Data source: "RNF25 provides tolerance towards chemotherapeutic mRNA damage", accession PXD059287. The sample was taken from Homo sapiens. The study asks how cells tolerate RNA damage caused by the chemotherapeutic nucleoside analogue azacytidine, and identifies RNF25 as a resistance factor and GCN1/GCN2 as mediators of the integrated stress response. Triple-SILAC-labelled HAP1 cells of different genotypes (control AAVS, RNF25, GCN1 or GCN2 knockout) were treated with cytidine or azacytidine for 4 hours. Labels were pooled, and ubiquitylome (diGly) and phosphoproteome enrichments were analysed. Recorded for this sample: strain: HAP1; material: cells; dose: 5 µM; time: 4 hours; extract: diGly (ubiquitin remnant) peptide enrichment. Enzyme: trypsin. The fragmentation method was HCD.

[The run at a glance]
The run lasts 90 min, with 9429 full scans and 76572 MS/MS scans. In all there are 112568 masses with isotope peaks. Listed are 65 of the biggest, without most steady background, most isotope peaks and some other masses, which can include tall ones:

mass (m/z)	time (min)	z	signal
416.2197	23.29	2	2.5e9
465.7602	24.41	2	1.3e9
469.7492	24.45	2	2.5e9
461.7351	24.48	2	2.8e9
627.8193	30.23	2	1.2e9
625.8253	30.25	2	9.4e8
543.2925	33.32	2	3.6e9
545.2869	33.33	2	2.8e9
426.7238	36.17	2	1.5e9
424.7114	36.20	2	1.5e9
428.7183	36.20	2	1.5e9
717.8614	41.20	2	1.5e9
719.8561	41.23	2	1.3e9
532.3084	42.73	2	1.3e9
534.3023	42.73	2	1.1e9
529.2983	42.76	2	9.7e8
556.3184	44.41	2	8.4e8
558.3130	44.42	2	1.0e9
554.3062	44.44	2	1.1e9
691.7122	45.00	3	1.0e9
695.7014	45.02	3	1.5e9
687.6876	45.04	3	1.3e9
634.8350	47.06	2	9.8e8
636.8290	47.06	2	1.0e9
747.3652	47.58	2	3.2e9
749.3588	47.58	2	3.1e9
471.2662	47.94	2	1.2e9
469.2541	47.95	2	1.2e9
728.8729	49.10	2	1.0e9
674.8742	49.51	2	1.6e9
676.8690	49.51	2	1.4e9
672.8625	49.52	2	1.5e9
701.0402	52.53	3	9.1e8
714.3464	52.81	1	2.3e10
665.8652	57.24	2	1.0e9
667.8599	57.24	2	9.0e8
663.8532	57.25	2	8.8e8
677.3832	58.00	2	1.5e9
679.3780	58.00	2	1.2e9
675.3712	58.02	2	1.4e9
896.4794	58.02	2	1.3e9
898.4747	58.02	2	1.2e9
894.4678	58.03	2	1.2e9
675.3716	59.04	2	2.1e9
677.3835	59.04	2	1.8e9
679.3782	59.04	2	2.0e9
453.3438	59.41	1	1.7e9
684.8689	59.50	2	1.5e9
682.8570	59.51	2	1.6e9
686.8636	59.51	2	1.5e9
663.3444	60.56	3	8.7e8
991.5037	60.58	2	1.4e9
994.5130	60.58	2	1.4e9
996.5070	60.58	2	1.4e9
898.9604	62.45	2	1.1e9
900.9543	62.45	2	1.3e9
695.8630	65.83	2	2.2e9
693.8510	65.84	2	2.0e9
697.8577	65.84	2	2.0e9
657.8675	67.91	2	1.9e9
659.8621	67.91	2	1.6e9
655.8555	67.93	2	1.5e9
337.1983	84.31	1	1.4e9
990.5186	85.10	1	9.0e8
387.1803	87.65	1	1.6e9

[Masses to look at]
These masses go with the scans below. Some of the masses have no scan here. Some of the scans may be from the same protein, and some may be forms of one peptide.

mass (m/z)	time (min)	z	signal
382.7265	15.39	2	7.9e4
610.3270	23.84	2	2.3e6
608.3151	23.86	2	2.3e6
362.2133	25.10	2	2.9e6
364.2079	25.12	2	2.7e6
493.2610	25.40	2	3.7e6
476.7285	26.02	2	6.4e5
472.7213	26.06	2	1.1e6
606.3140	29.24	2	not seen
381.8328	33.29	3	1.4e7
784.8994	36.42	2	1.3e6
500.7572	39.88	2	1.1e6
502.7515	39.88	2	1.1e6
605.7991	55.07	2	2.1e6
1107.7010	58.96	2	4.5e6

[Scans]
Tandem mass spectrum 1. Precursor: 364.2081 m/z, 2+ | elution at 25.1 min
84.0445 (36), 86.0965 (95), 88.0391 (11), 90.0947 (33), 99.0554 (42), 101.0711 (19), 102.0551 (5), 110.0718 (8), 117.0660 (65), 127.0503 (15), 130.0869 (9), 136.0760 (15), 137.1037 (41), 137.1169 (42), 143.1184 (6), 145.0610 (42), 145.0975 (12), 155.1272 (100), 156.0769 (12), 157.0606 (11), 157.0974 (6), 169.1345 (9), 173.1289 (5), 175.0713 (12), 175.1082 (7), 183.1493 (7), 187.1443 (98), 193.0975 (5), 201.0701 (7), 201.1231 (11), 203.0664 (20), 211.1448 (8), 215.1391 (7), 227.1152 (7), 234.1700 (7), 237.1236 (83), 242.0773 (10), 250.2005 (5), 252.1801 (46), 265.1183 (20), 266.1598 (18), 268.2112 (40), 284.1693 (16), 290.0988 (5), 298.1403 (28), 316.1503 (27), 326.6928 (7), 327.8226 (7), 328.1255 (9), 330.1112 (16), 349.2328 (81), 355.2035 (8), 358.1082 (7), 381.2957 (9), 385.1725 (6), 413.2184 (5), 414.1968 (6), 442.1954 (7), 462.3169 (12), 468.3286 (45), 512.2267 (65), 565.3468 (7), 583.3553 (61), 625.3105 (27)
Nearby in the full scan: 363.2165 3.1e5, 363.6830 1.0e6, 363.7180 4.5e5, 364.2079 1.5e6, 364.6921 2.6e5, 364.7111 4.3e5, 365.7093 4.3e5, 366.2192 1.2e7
Ranking:
1) GSDSLIK[Label:13C(6)15N(2)] [confident]
Peak annotations: 155.1272: y1, 268.2112: y2, 381.2957: y3, 468.3286: y4, 583.3553: y5, 145.0610: b2, 137.1169: y1-H2O, 250.2005: y2-H2O, 565.3468: y5-H2O, 326.6928: y6-H2O(2+), 127.0503: b2-H2O, 242.0773: b3-H2O, 442.1954: b5-H2O, 117.0660: a2, 355.2035: parent-H2O(2+), 290.0988: int SDS, 298.1403: int DSL-H2O, 316.1503: int DSL, 86.0965: immonium L/I, 88.0391: immonium D

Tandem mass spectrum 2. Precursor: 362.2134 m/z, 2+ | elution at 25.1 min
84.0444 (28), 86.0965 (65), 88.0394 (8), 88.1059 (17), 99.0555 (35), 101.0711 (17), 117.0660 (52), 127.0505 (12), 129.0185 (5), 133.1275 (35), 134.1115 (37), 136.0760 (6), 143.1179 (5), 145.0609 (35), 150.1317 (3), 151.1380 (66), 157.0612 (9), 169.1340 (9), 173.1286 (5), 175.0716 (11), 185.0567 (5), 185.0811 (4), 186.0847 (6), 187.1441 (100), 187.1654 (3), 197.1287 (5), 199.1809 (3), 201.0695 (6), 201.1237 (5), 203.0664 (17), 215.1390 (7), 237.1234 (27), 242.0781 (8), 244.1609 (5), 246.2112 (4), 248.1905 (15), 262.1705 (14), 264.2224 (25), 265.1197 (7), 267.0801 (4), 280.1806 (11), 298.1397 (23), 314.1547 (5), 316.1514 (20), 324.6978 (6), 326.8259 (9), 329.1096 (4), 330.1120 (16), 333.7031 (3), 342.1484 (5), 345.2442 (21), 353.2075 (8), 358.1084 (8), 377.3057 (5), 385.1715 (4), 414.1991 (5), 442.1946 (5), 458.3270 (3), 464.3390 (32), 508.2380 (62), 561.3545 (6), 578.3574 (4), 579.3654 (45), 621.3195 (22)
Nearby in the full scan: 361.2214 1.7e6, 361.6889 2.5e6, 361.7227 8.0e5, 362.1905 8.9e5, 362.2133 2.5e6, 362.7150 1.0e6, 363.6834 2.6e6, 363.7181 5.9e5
Relative to scan 1, this peptide measures about 3.99 Da lighter. Recurring here: that scan's b2. Shifted by that mass: scan 1's y1 to 151.1380, y2 to 264.2224, y3 to 377.3057, y4 to 464.3390, y5 to 579.3654.
Ranking:
1) GSDSLIK[Label:2H(4)] [confident]
Peak annotations: 151.1380: y1, 264.2224: y2, 377.3057: y3, 464.3390: y4, 579.3654: y5, 333.7031: y6(2+), 145.0609: b2, 133.1275: y1-H2O, 134.1115: y1-NH3, 246.2112: y2-H2O, 561.3545: y5-H2O, 324.6978: y6-H2O(2+), 127.0505: b2-H2O, 242.0781: b3-H2O, 329.1096: b4-H2O, 442.1946: b5-H2O, 117.0660: a2, 353.2075: parent-H2O(2+), 298.1397: int DSL-H2O, 316.1514: int DSL, 86.0965: immonium L/I, 88.0394: immonium D

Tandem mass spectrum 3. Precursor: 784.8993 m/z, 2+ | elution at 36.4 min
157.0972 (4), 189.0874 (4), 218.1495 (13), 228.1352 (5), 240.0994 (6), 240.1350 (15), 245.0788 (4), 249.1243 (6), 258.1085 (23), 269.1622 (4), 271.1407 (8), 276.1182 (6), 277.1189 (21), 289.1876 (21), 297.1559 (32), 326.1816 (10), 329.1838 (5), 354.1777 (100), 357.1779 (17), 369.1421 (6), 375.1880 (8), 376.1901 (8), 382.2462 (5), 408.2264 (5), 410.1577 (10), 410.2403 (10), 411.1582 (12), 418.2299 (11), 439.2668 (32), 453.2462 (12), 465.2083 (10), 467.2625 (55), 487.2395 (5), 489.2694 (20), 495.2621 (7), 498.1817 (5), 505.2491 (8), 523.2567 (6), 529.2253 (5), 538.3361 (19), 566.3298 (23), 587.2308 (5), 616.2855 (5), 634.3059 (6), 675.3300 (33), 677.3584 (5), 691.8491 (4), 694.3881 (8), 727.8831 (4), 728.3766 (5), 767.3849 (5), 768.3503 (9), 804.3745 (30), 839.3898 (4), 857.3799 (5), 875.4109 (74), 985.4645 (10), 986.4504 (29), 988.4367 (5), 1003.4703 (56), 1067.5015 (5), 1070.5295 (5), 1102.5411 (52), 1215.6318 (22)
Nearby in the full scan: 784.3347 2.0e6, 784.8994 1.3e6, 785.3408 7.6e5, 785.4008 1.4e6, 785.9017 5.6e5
Ranking:
1) [Gln->pyro-Glu]-QK[GG]IVQAEGEAEAAK [confident]
Peak annotations: 218.1495: y2, 289.1876: y3, 418.2299: y4, 489.2694: y5, 675.3300: y7, 804.3745: y8, 875.4109: y9, 1003.4703: y10, 1102.5411: y11, 1215.6318: y12, 354.1777: b2, 467.2625: b3, 566.3298: b4, 694.3881: b5, 985.4645: y10-H2O, 986.4504: y10-NH3, 677.3584: b5-NH3, 326.1816: a2, 439.2668: a3, 538.3361: a4, 228.1352: int VQ, 240.0994: int AEG-H2O, 258.1085: int AEG

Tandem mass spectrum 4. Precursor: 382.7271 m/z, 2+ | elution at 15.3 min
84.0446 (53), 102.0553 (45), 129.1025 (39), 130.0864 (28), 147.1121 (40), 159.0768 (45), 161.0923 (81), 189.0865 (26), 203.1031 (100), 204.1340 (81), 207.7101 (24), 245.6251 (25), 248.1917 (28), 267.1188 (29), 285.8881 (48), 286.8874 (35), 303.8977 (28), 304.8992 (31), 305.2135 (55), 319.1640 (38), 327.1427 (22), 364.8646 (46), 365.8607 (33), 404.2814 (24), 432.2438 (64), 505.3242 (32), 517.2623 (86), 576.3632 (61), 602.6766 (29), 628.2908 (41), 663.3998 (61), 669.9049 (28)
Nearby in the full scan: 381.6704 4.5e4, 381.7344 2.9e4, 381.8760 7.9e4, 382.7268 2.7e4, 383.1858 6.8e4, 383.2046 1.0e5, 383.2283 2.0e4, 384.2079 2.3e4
Ranking:
1) TSATVGPK[Label:2H(4)] [confident]
Peak annotations: 248.1917: y2, 305.2135: y3, 404.2814: y4, 505.3242: y5, 576.3632: y6, 663.3998: y7, 189.0865: b2, 517.2623: b6, 161.0923: a2

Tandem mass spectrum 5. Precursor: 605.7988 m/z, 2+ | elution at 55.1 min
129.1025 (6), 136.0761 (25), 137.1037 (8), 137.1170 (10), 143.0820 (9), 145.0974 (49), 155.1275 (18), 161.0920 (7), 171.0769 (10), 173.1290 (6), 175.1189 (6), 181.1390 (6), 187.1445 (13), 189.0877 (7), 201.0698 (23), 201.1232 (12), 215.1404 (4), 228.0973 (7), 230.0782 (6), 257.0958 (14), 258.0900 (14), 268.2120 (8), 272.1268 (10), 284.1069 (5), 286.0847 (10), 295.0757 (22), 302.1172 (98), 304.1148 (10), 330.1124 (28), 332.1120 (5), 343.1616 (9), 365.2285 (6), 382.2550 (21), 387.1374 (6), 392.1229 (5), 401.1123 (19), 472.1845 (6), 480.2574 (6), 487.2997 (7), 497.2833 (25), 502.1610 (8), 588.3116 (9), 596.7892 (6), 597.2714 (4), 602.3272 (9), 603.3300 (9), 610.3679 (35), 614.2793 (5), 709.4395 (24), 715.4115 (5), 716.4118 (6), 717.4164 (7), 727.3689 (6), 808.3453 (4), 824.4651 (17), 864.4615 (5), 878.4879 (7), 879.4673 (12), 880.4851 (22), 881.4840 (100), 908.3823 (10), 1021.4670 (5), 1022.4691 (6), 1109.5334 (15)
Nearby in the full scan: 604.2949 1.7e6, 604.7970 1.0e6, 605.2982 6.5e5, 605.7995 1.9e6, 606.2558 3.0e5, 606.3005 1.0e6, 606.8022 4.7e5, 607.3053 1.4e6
Ranking:
1) TC[+125.0477]GDVLDNLK[+8.0142] [probable]
Peak annotations: 155.1275: y1, 268.2120: y2, 382.2550: y3, 497.2833: y4, 610.3679: y5, 709.4395: y6, 824.4651: y7, 881.4840: y8, 1109.5334: y9, 330.1124: b2, 387.1374: b3, 502.1610: b4, 137.1170: y1-H2O, 365.2285: y3-NH3, 480.2574: y4-NH3, 864.4615: y8-NH3, 302.1172: a2, 596.7892: parent-H2O(2+), 230.0782: int DN, 258.0900: int C[+125.0477]G-CO, 272.1268: int GDV, 286.0847: int C[+125.0477]G, 343.1616: int LDN, 401.1123: int C[+125.0477]GD

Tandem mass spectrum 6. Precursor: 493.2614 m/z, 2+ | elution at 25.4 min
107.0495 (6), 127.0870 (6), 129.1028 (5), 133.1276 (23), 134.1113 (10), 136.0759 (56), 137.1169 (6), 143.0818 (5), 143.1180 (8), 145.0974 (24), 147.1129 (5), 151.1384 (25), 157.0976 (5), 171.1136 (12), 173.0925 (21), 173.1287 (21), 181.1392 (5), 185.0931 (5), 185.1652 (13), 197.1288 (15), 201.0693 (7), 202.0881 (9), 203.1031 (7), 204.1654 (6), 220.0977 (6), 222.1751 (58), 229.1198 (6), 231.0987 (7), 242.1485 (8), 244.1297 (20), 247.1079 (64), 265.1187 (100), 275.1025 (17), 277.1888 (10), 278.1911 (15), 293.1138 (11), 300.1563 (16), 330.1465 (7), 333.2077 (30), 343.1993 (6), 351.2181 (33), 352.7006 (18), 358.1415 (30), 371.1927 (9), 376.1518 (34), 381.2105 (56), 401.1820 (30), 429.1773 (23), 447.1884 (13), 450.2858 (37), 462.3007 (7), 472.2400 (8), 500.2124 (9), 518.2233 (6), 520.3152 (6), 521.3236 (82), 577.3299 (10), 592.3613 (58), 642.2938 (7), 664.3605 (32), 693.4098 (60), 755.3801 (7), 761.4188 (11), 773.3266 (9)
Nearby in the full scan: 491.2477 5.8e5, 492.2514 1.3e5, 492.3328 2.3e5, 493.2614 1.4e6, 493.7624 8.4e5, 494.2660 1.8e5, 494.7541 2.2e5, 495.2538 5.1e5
Ranking:
1) EYTAAVEAK[Label:2H(4)] [confident]
Peak annotations: 151.1384: y1, 222.1751: y2, 351.2181: y3, 450.2858: y4, 521.3236: y5, 592.3613: y6, 693.4098: y7, 293.1138: b2, 133.1276: y1-H2O, 134.1113: y1-NH3, 204.1654: y2-H2O, 333.2077: y3-H2O, 275.1025: b2-H2O, 376.1518: b3-H2O, 447.1884: b4-H2O, 518.2233: b5-H2O, 265.1187: a2, 143.0818: int AA, 143.1180: int AV-CO, 145.0974: int TA-CO, 171.1136: int AV, 173.0925: int TA, 229.1198: int VE, 242.1485: int AAV, 244.1297: int TAA, 300.1563: int AVE, 343.1993: int TAAV, 371.1927: int AAVE, 136.0759: immonium Y

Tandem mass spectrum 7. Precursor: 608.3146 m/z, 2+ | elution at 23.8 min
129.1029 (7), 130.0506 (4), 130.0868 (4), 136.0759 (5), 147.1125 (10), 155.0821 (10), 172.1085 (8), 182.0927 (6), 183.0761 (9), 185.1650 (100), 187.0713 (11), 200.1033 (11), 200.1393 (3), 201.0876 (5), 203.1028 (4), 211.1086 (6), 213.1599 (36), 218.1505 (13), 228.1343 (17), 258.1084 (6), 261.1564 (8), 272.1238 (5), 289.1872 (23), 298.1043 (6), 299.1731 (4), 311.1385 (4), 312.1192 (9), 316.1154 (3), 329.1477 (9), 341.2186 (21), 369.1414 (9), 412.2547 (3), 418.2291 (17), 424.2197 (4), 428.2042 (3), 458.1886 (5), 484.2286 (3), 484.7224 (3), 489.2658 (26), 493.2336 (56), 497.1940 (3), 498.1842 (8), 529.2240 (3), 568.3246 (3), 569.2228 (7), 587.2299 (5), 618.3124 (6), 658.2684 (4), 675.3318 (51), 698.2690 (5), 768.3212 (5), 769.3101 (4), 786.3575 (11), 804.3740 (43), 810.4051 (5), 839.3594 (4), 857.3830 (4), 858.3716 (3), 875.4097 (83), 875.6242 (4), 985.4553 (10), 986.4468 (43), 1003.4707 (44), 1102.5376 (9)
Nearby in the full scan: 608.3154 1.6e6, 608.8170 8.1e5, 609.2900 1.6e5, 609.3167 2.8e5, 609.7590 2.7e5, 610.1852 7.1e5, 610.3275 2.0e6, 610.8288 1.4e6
Relative to scan 3, the neutral mass is about 353.17 Da lighter. Recurring here: that scan's y3, y4, y5, y7, y8, y9, y10 and y11. Moved by the same mass: scan 3's b4 to 213.1599 (b2 here), b5 to 341.2186 (b3 here).
Ranking:
1) IVQAEGEAEAAK [confident]
Peak annotations: 147.1125: y1, 218.1505: y2, 289.1872: y3, 418.2291: y4, 489.2658: y5, 618.3124: y6, 675.3318: y7, 804.3740: y8, 875.4097: y9, 1003.4707: y10, 1102.5376: y11, 213.1599: b2, 341.2186: b3, 412.2547: b4, 129.1029: y1-H2O, 130.0868: y1-NH3, 200.1393: y2-H2O, 786.3575: y8-H2O, 985.4553: y10-H2O, 986.4468: y10-NH3, 493.2336: y10-H2O(2+), 185.1650: a2, 172.1085: int QA-CO, 183.0761: int AE-H2O, 187.0713: int EG, 200.1033: int QA, 201.0876: int AE, 228.1343: int VQ, 258.1084: int AEG, 272.1238: int AEA, 298.1043: int EGE-H2O, 299.1731: int VQA, 316.1154: int EGE, 329.1477: int QAE

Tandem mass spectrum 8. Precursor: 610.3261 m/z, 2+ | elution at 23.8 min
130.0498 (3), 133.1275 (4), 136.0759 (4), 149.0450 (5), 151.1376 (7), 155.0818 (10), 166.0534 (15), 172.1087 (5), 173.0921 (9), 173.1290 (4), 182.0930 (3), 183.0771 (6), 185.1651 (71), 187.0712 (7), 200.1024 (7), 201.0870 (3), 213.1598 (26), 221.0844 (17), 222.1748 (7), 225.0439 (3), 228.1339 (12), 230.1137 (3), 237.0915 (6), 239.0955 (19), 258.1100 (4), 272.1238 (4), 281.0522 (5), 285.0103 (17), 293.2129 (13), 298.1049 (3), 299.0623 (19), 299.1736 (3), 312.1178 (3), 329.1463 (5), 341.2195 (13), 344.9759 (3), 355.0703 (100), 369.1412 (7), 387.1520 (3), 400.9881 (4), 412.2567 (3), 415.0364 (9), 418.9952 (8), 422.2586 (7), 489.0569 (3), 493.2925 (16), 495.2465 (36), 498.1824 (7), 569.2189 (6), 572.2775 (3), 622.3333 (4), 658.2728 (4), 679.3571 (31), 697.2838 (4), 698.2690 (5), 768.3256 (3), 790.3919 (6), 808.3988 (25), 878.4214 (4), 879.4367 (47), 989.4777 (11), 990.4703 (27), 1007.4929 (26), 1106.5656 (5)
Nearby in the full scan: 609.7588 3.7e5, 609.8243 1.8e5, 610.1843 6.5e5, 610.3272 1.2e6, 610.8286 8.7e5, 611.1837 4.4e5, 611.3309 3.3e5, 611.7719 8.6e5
Compared with scan 7, the neutral mass is about 4.02 Da heavier. The peaks in common include that scan's b2, b3 and b4. Shifted by that mass: that scan's y1 to 151.1376, y2 to 222.1748, y3 to 293.2129, y4 to 422.2586, y5 to 493.2925.
Ranking:
1) IVQAEGEAEAAK[Label:2H(4)] [confident]
Peak annotations: 151.1376: y1, 222.1748: y2, 293.2129: y3, 422.2586: y4, 493.2925: y5, 622.3333: y6, 679.3571: y7, 808.3988: y8, 879.4367: y9, 1007.4929: y10, 1106.5656: y11, 213.1598: b2, 341.2195: b3, 412.2567: b4, 133.1275: y1-H2O, 790.3919: y8-H2O, 989.4777: y10-H2O, 990.4703: y10-NH3, 495.2465: y10-H2O(2+), 185.1651: a2, 172.1087: int QA-CO, 173.0921: int AE-CO, 183.0771: int AE-H2O, 187.0712: int EG, 200.1024: int QA, 201.0870: int AE, 228.1339: int VQ, 258.1100: int AEG, 272.1238: int AEA, 299.1736: int VQA, 329.1463: int QAE, 387.1520: int AEGE

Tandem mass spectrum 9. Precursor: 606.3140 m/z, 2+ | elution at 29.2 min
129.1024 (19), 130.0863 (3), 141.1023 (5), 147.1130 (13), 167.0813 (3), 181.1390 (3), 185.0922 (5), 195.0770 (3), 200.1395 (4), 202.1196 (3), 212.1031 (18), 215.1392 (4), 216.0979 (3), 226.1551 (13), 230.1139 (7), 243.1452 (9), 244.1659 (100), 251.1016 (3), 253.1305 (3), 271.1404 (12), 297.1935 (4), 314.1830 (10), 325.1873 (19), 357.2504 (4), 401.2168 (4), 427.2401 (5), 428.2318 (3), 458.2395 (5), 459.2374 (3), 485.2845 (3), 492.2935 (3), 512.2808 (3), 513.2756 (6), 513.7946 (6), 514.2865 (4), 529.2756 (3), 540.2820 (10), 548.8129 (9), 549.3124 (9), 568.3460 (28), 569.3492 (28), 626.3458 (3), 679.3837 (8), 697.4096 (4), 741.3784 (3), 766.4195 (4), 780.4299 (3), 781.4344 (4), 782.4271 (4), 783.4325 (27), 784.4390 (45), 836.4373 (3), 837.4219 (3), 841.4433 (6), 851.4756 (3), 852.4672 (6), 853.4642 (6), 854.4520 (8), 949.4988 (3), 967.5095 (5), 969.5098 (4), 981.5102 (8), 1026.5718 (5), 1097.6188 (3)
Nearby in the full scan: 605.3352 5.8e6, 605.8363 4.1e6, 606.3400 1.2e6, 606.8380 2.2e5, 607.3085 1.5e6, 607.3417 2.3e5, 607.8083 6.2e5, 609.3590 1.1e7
Ranking:
1) ELQSQIQEAR[Label:13C(6)15N(4)] [unlikely]
Peak annotations: 513.2756: y4, 626.3458: y5, 841.4433: y7, 969.5098: y8, 215.1392: a2

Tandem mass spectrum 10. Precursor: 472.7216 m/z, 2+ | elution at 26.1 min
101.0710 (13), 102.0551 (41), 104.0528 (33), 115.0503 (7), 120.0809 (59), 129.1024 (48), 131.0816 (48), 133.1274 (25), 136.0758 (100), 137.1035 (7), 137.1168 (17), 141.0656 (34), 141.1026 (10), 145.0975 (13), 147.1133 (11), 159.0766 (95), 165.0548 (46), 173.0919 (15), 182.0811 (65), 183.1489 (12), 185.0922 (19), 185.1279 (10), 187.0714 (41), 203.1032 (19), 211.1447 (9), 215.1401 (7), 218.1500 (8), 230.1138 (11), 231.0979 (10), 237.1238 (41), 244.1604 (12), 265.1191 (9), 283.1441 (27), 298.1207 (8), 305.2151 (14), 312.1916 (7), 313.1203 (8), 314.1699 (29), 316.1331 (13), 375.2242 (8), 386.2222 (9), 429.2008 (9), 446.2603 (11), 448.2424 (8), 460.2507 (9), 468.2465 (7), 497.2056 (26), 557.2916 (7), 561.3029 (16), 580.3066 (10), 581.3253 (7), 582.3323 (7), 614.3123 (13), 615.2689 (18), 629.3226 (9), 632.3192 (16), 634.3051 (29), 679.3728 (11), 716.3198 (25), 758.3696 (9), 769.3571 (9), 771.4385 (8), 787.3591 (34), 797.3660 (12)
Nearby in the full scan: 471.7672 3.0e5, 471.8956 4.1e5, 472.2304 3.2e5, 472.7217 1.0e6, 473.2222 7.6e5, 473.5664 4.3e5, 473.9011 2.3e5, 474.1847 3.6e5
Ranking:
1) FYGETEAK [confident]
Peak annotations: 147.1133: y1, 218.1500: y2, 448.2424: y4, 634.3051: y6, 797.3660: y7, 497.2056: b4, 129.1024: y1-H2O, 283.1441: a2, 102.0551: immonium E, 120.0809: immonium F, 136.0758: immonium Y

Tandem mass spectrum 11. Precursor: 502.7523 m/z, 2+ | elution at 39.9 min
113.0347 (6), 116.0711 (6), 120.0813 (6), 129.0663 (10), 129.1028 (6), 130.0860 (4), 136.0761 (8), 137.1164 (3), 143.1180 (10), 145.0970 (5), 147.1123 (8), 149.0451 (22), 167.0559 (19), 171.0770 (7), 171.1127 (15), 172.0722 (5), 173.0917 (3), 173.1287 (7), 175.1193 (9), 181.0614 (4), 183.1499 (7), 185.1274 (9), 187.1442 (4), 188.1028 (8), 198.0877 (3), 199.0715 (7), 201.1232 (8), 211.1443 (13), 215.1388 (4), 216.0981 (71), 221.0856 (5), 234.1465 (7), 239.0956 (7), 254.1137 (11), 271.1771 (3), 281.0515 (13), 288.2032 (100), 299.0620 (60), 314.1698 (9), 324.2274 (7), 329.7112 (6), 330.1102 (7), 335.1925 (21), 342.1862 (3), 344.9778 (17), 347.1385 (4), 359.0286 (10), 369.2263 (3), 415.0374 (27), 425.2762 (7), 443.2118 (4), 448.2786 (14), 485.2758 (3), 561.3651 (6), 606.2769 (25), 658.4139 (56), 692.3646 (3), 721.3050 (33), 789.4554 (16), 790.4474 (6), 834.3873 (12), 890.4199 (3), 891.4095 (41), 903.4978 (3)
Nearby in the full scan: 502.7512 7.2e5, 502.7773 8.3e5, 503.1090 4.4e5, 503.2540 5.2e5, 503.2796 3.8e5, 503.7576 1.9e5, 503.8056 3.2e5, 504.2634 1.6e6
Ranking:
1) LGLDYEER[Label:13C(6)15N(4)] [confident]
Peak annotations: 185.1274: y1, 314.1698: y2, 443.2118: y3, 606.2769: y4, 721.3050: y5, 834.3873: y6, 891.4095: y7, 171.1127: b2, 143.1180: a2, 136.0761: immonium Y

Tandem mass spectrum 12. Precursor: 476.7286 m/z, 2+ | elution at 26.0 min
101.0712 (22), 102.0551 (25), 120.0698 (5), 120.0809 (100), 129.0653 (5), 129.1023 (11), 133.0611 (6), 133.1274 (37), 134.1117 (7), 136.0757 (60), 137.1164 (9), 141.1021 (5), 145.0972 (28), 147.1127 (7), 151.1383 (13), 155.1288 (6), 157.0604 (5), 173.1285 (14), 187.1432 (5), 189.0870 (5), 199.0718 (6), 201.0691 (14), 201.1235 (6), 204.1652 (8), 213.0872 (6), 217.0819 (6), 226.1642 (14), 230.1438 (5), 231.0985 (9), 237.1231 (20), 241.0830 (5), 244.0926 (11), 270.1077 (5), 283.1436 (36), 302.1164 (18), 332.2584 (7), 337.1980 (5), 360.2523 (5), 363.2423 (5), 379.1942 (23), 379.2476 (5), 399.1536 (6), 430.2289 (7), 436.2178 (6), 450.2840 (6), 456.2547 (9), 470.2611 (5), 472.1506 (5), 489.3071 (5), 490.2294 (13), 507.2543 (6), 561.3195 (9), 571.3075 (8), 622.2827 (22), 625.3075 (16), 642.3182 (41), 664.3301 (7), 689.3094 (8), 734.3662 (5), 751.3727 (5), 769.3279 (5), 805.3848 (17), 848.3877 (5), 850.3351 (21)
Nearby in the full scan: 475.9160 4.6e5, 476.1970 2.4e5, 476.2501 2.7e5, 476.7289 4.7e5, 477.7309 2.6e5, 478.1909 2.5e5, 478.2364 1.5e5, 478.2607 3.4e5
Relative to scan 10, this peptide measures about 8.01 Da heavier. Moved by the same mass: scan 10's y1 to 155.1288, y2 to 226.1642, y4 to 456.2547, y6 to 642.3182, y7 to 805.3848.
Ranking:
1) FYGETEAK[Label:13C(6)15N(2)] [likely]
Peak annotations: 155.1288: y1, 226.1642: y2, 456.2547: y4, 642.3182: y6, 805.3848: y7, 137.1164: y1-H2O, 337.1980: y3-H2O, 283.1436: a2, 102.0551: immonium E, 120.0809: immonium F, 136.0757: immonium Y

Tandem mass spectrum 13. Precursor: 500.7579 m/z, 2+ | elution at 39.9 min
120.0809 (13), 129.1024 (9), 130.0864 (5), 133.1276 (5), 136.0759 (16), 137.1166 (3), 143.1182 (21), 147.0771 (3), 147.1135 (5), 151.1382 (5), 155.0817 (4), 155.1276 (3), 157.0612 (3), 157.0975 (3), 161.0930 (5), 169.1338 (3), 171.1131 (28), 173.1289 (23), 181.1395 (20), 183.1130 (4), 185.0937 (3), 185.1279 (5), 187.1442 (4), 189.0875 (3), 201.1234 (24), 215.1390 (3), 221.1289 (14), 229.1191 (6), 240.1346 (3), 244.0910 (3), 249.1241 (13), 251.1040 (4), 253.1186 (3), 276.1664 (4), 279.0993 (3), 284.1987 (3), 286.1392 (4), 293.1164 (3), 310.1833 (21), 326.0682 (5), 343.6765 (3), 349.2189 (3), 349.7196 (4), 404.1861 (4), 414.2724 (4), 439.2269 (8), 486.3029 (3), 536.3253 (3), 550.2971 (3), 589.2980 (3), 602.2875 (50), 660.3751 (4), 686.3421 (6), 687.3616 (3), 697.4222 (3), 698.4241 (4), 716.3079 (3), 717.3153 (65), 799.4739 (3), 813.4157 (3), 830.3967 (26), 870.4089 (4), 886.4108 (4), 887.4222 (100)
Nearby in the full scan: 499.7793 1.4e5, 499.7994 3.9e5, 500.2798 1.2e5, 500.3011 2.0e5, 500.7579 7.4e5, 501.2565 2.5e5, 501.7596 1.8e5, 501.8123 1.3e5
Relative to scan 11, the neutral mass is about 3.99 Da lighter. Recurring here: that scan's b2. Moved by the same mass: that scan's y1 to 181.1395, y2 to 310.1833, y3 to 439.2269, y4 to 602.2875, y5 to 717.3153.
Ranking:
1) LGLDYEER[Label:13C(6)] [confident]
Peak annotations: 181.1395: y1, 310.1833: y2, 439.2269: y3, 602.2875: y4, 717.3153: y5, 830.3967: y6, 887.4222: y7, 171.1131: b2, 284.1987: b3, 870.4089: y7-NH3, 143.1182: a2, 201.1234: int LD-CO, 229.1191: int LD, 251.1040: int DY-CO, 279.0993: int DY, 286.1392: int GLD, 293.1164: int YE, 136.0759: immonium Y

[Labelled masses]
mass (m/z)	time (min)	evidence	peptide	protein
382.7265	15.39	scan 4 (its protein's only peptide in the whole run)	TSATVGPK[Label:2H(4)]	H2AX (rests on one peptide)
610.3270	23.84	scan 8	IVQAEGEAEAAK[Label:2H(4)]	PHB2
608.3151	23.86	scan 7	IVQAEGEAEAAK	PHB2
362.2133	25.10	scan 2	GSDSLIK[Label:2H(4)]	PHB2 (or a close relative)
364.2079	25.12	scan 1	GSDSLIK[Label:13C(6)15N(2)]	PHB2 (or a close relative)
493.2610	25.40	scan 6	EYTAAVEAK[Label:2H(4)]	PHB2
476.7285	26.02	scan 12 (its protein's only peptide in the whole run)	FYGETEAK[Label:13C(6)15N(2)] (uncertain)	AFG2A, if the peptide is right (rests on one peptide)
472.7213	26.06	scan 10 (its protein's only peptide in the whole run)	FYGETEAK	AFG2A (rests on one peptide)
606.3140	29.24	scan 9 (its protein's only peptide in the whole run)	ELQSQIQEAR[Label:13C(6)15N(4)] (only a guess)	DPM3, if the peptide is right (rests on one peptide)
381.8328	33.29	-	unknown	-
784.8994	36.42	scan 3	[Gln->pyro-Glu]-QK[GG]IVQAEGEAEAAK	PHB2
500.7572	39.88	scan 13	LGLDYEER[Label:13C(6)]	PHB2
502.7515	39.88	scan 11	LGLDYEER[Label:13C(6)15N(4)]	PHB2
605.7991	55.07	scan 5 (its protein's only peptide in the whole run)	TC[+125.0477]GDVLDNLK[+8.0142]	SMS (rests on one peptide)
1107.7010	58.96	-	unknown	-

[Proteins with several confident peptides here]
- Scans 1, 2, 3, 6, 7, 8, 11 and 13: 5 peptides of Prohibitin-2 (PHB2, Q99623). These scans cover residues 124-131, 192-200, 223-236 and 290-296 of its 299 residues. 1 of the peptides could also come from a close relative.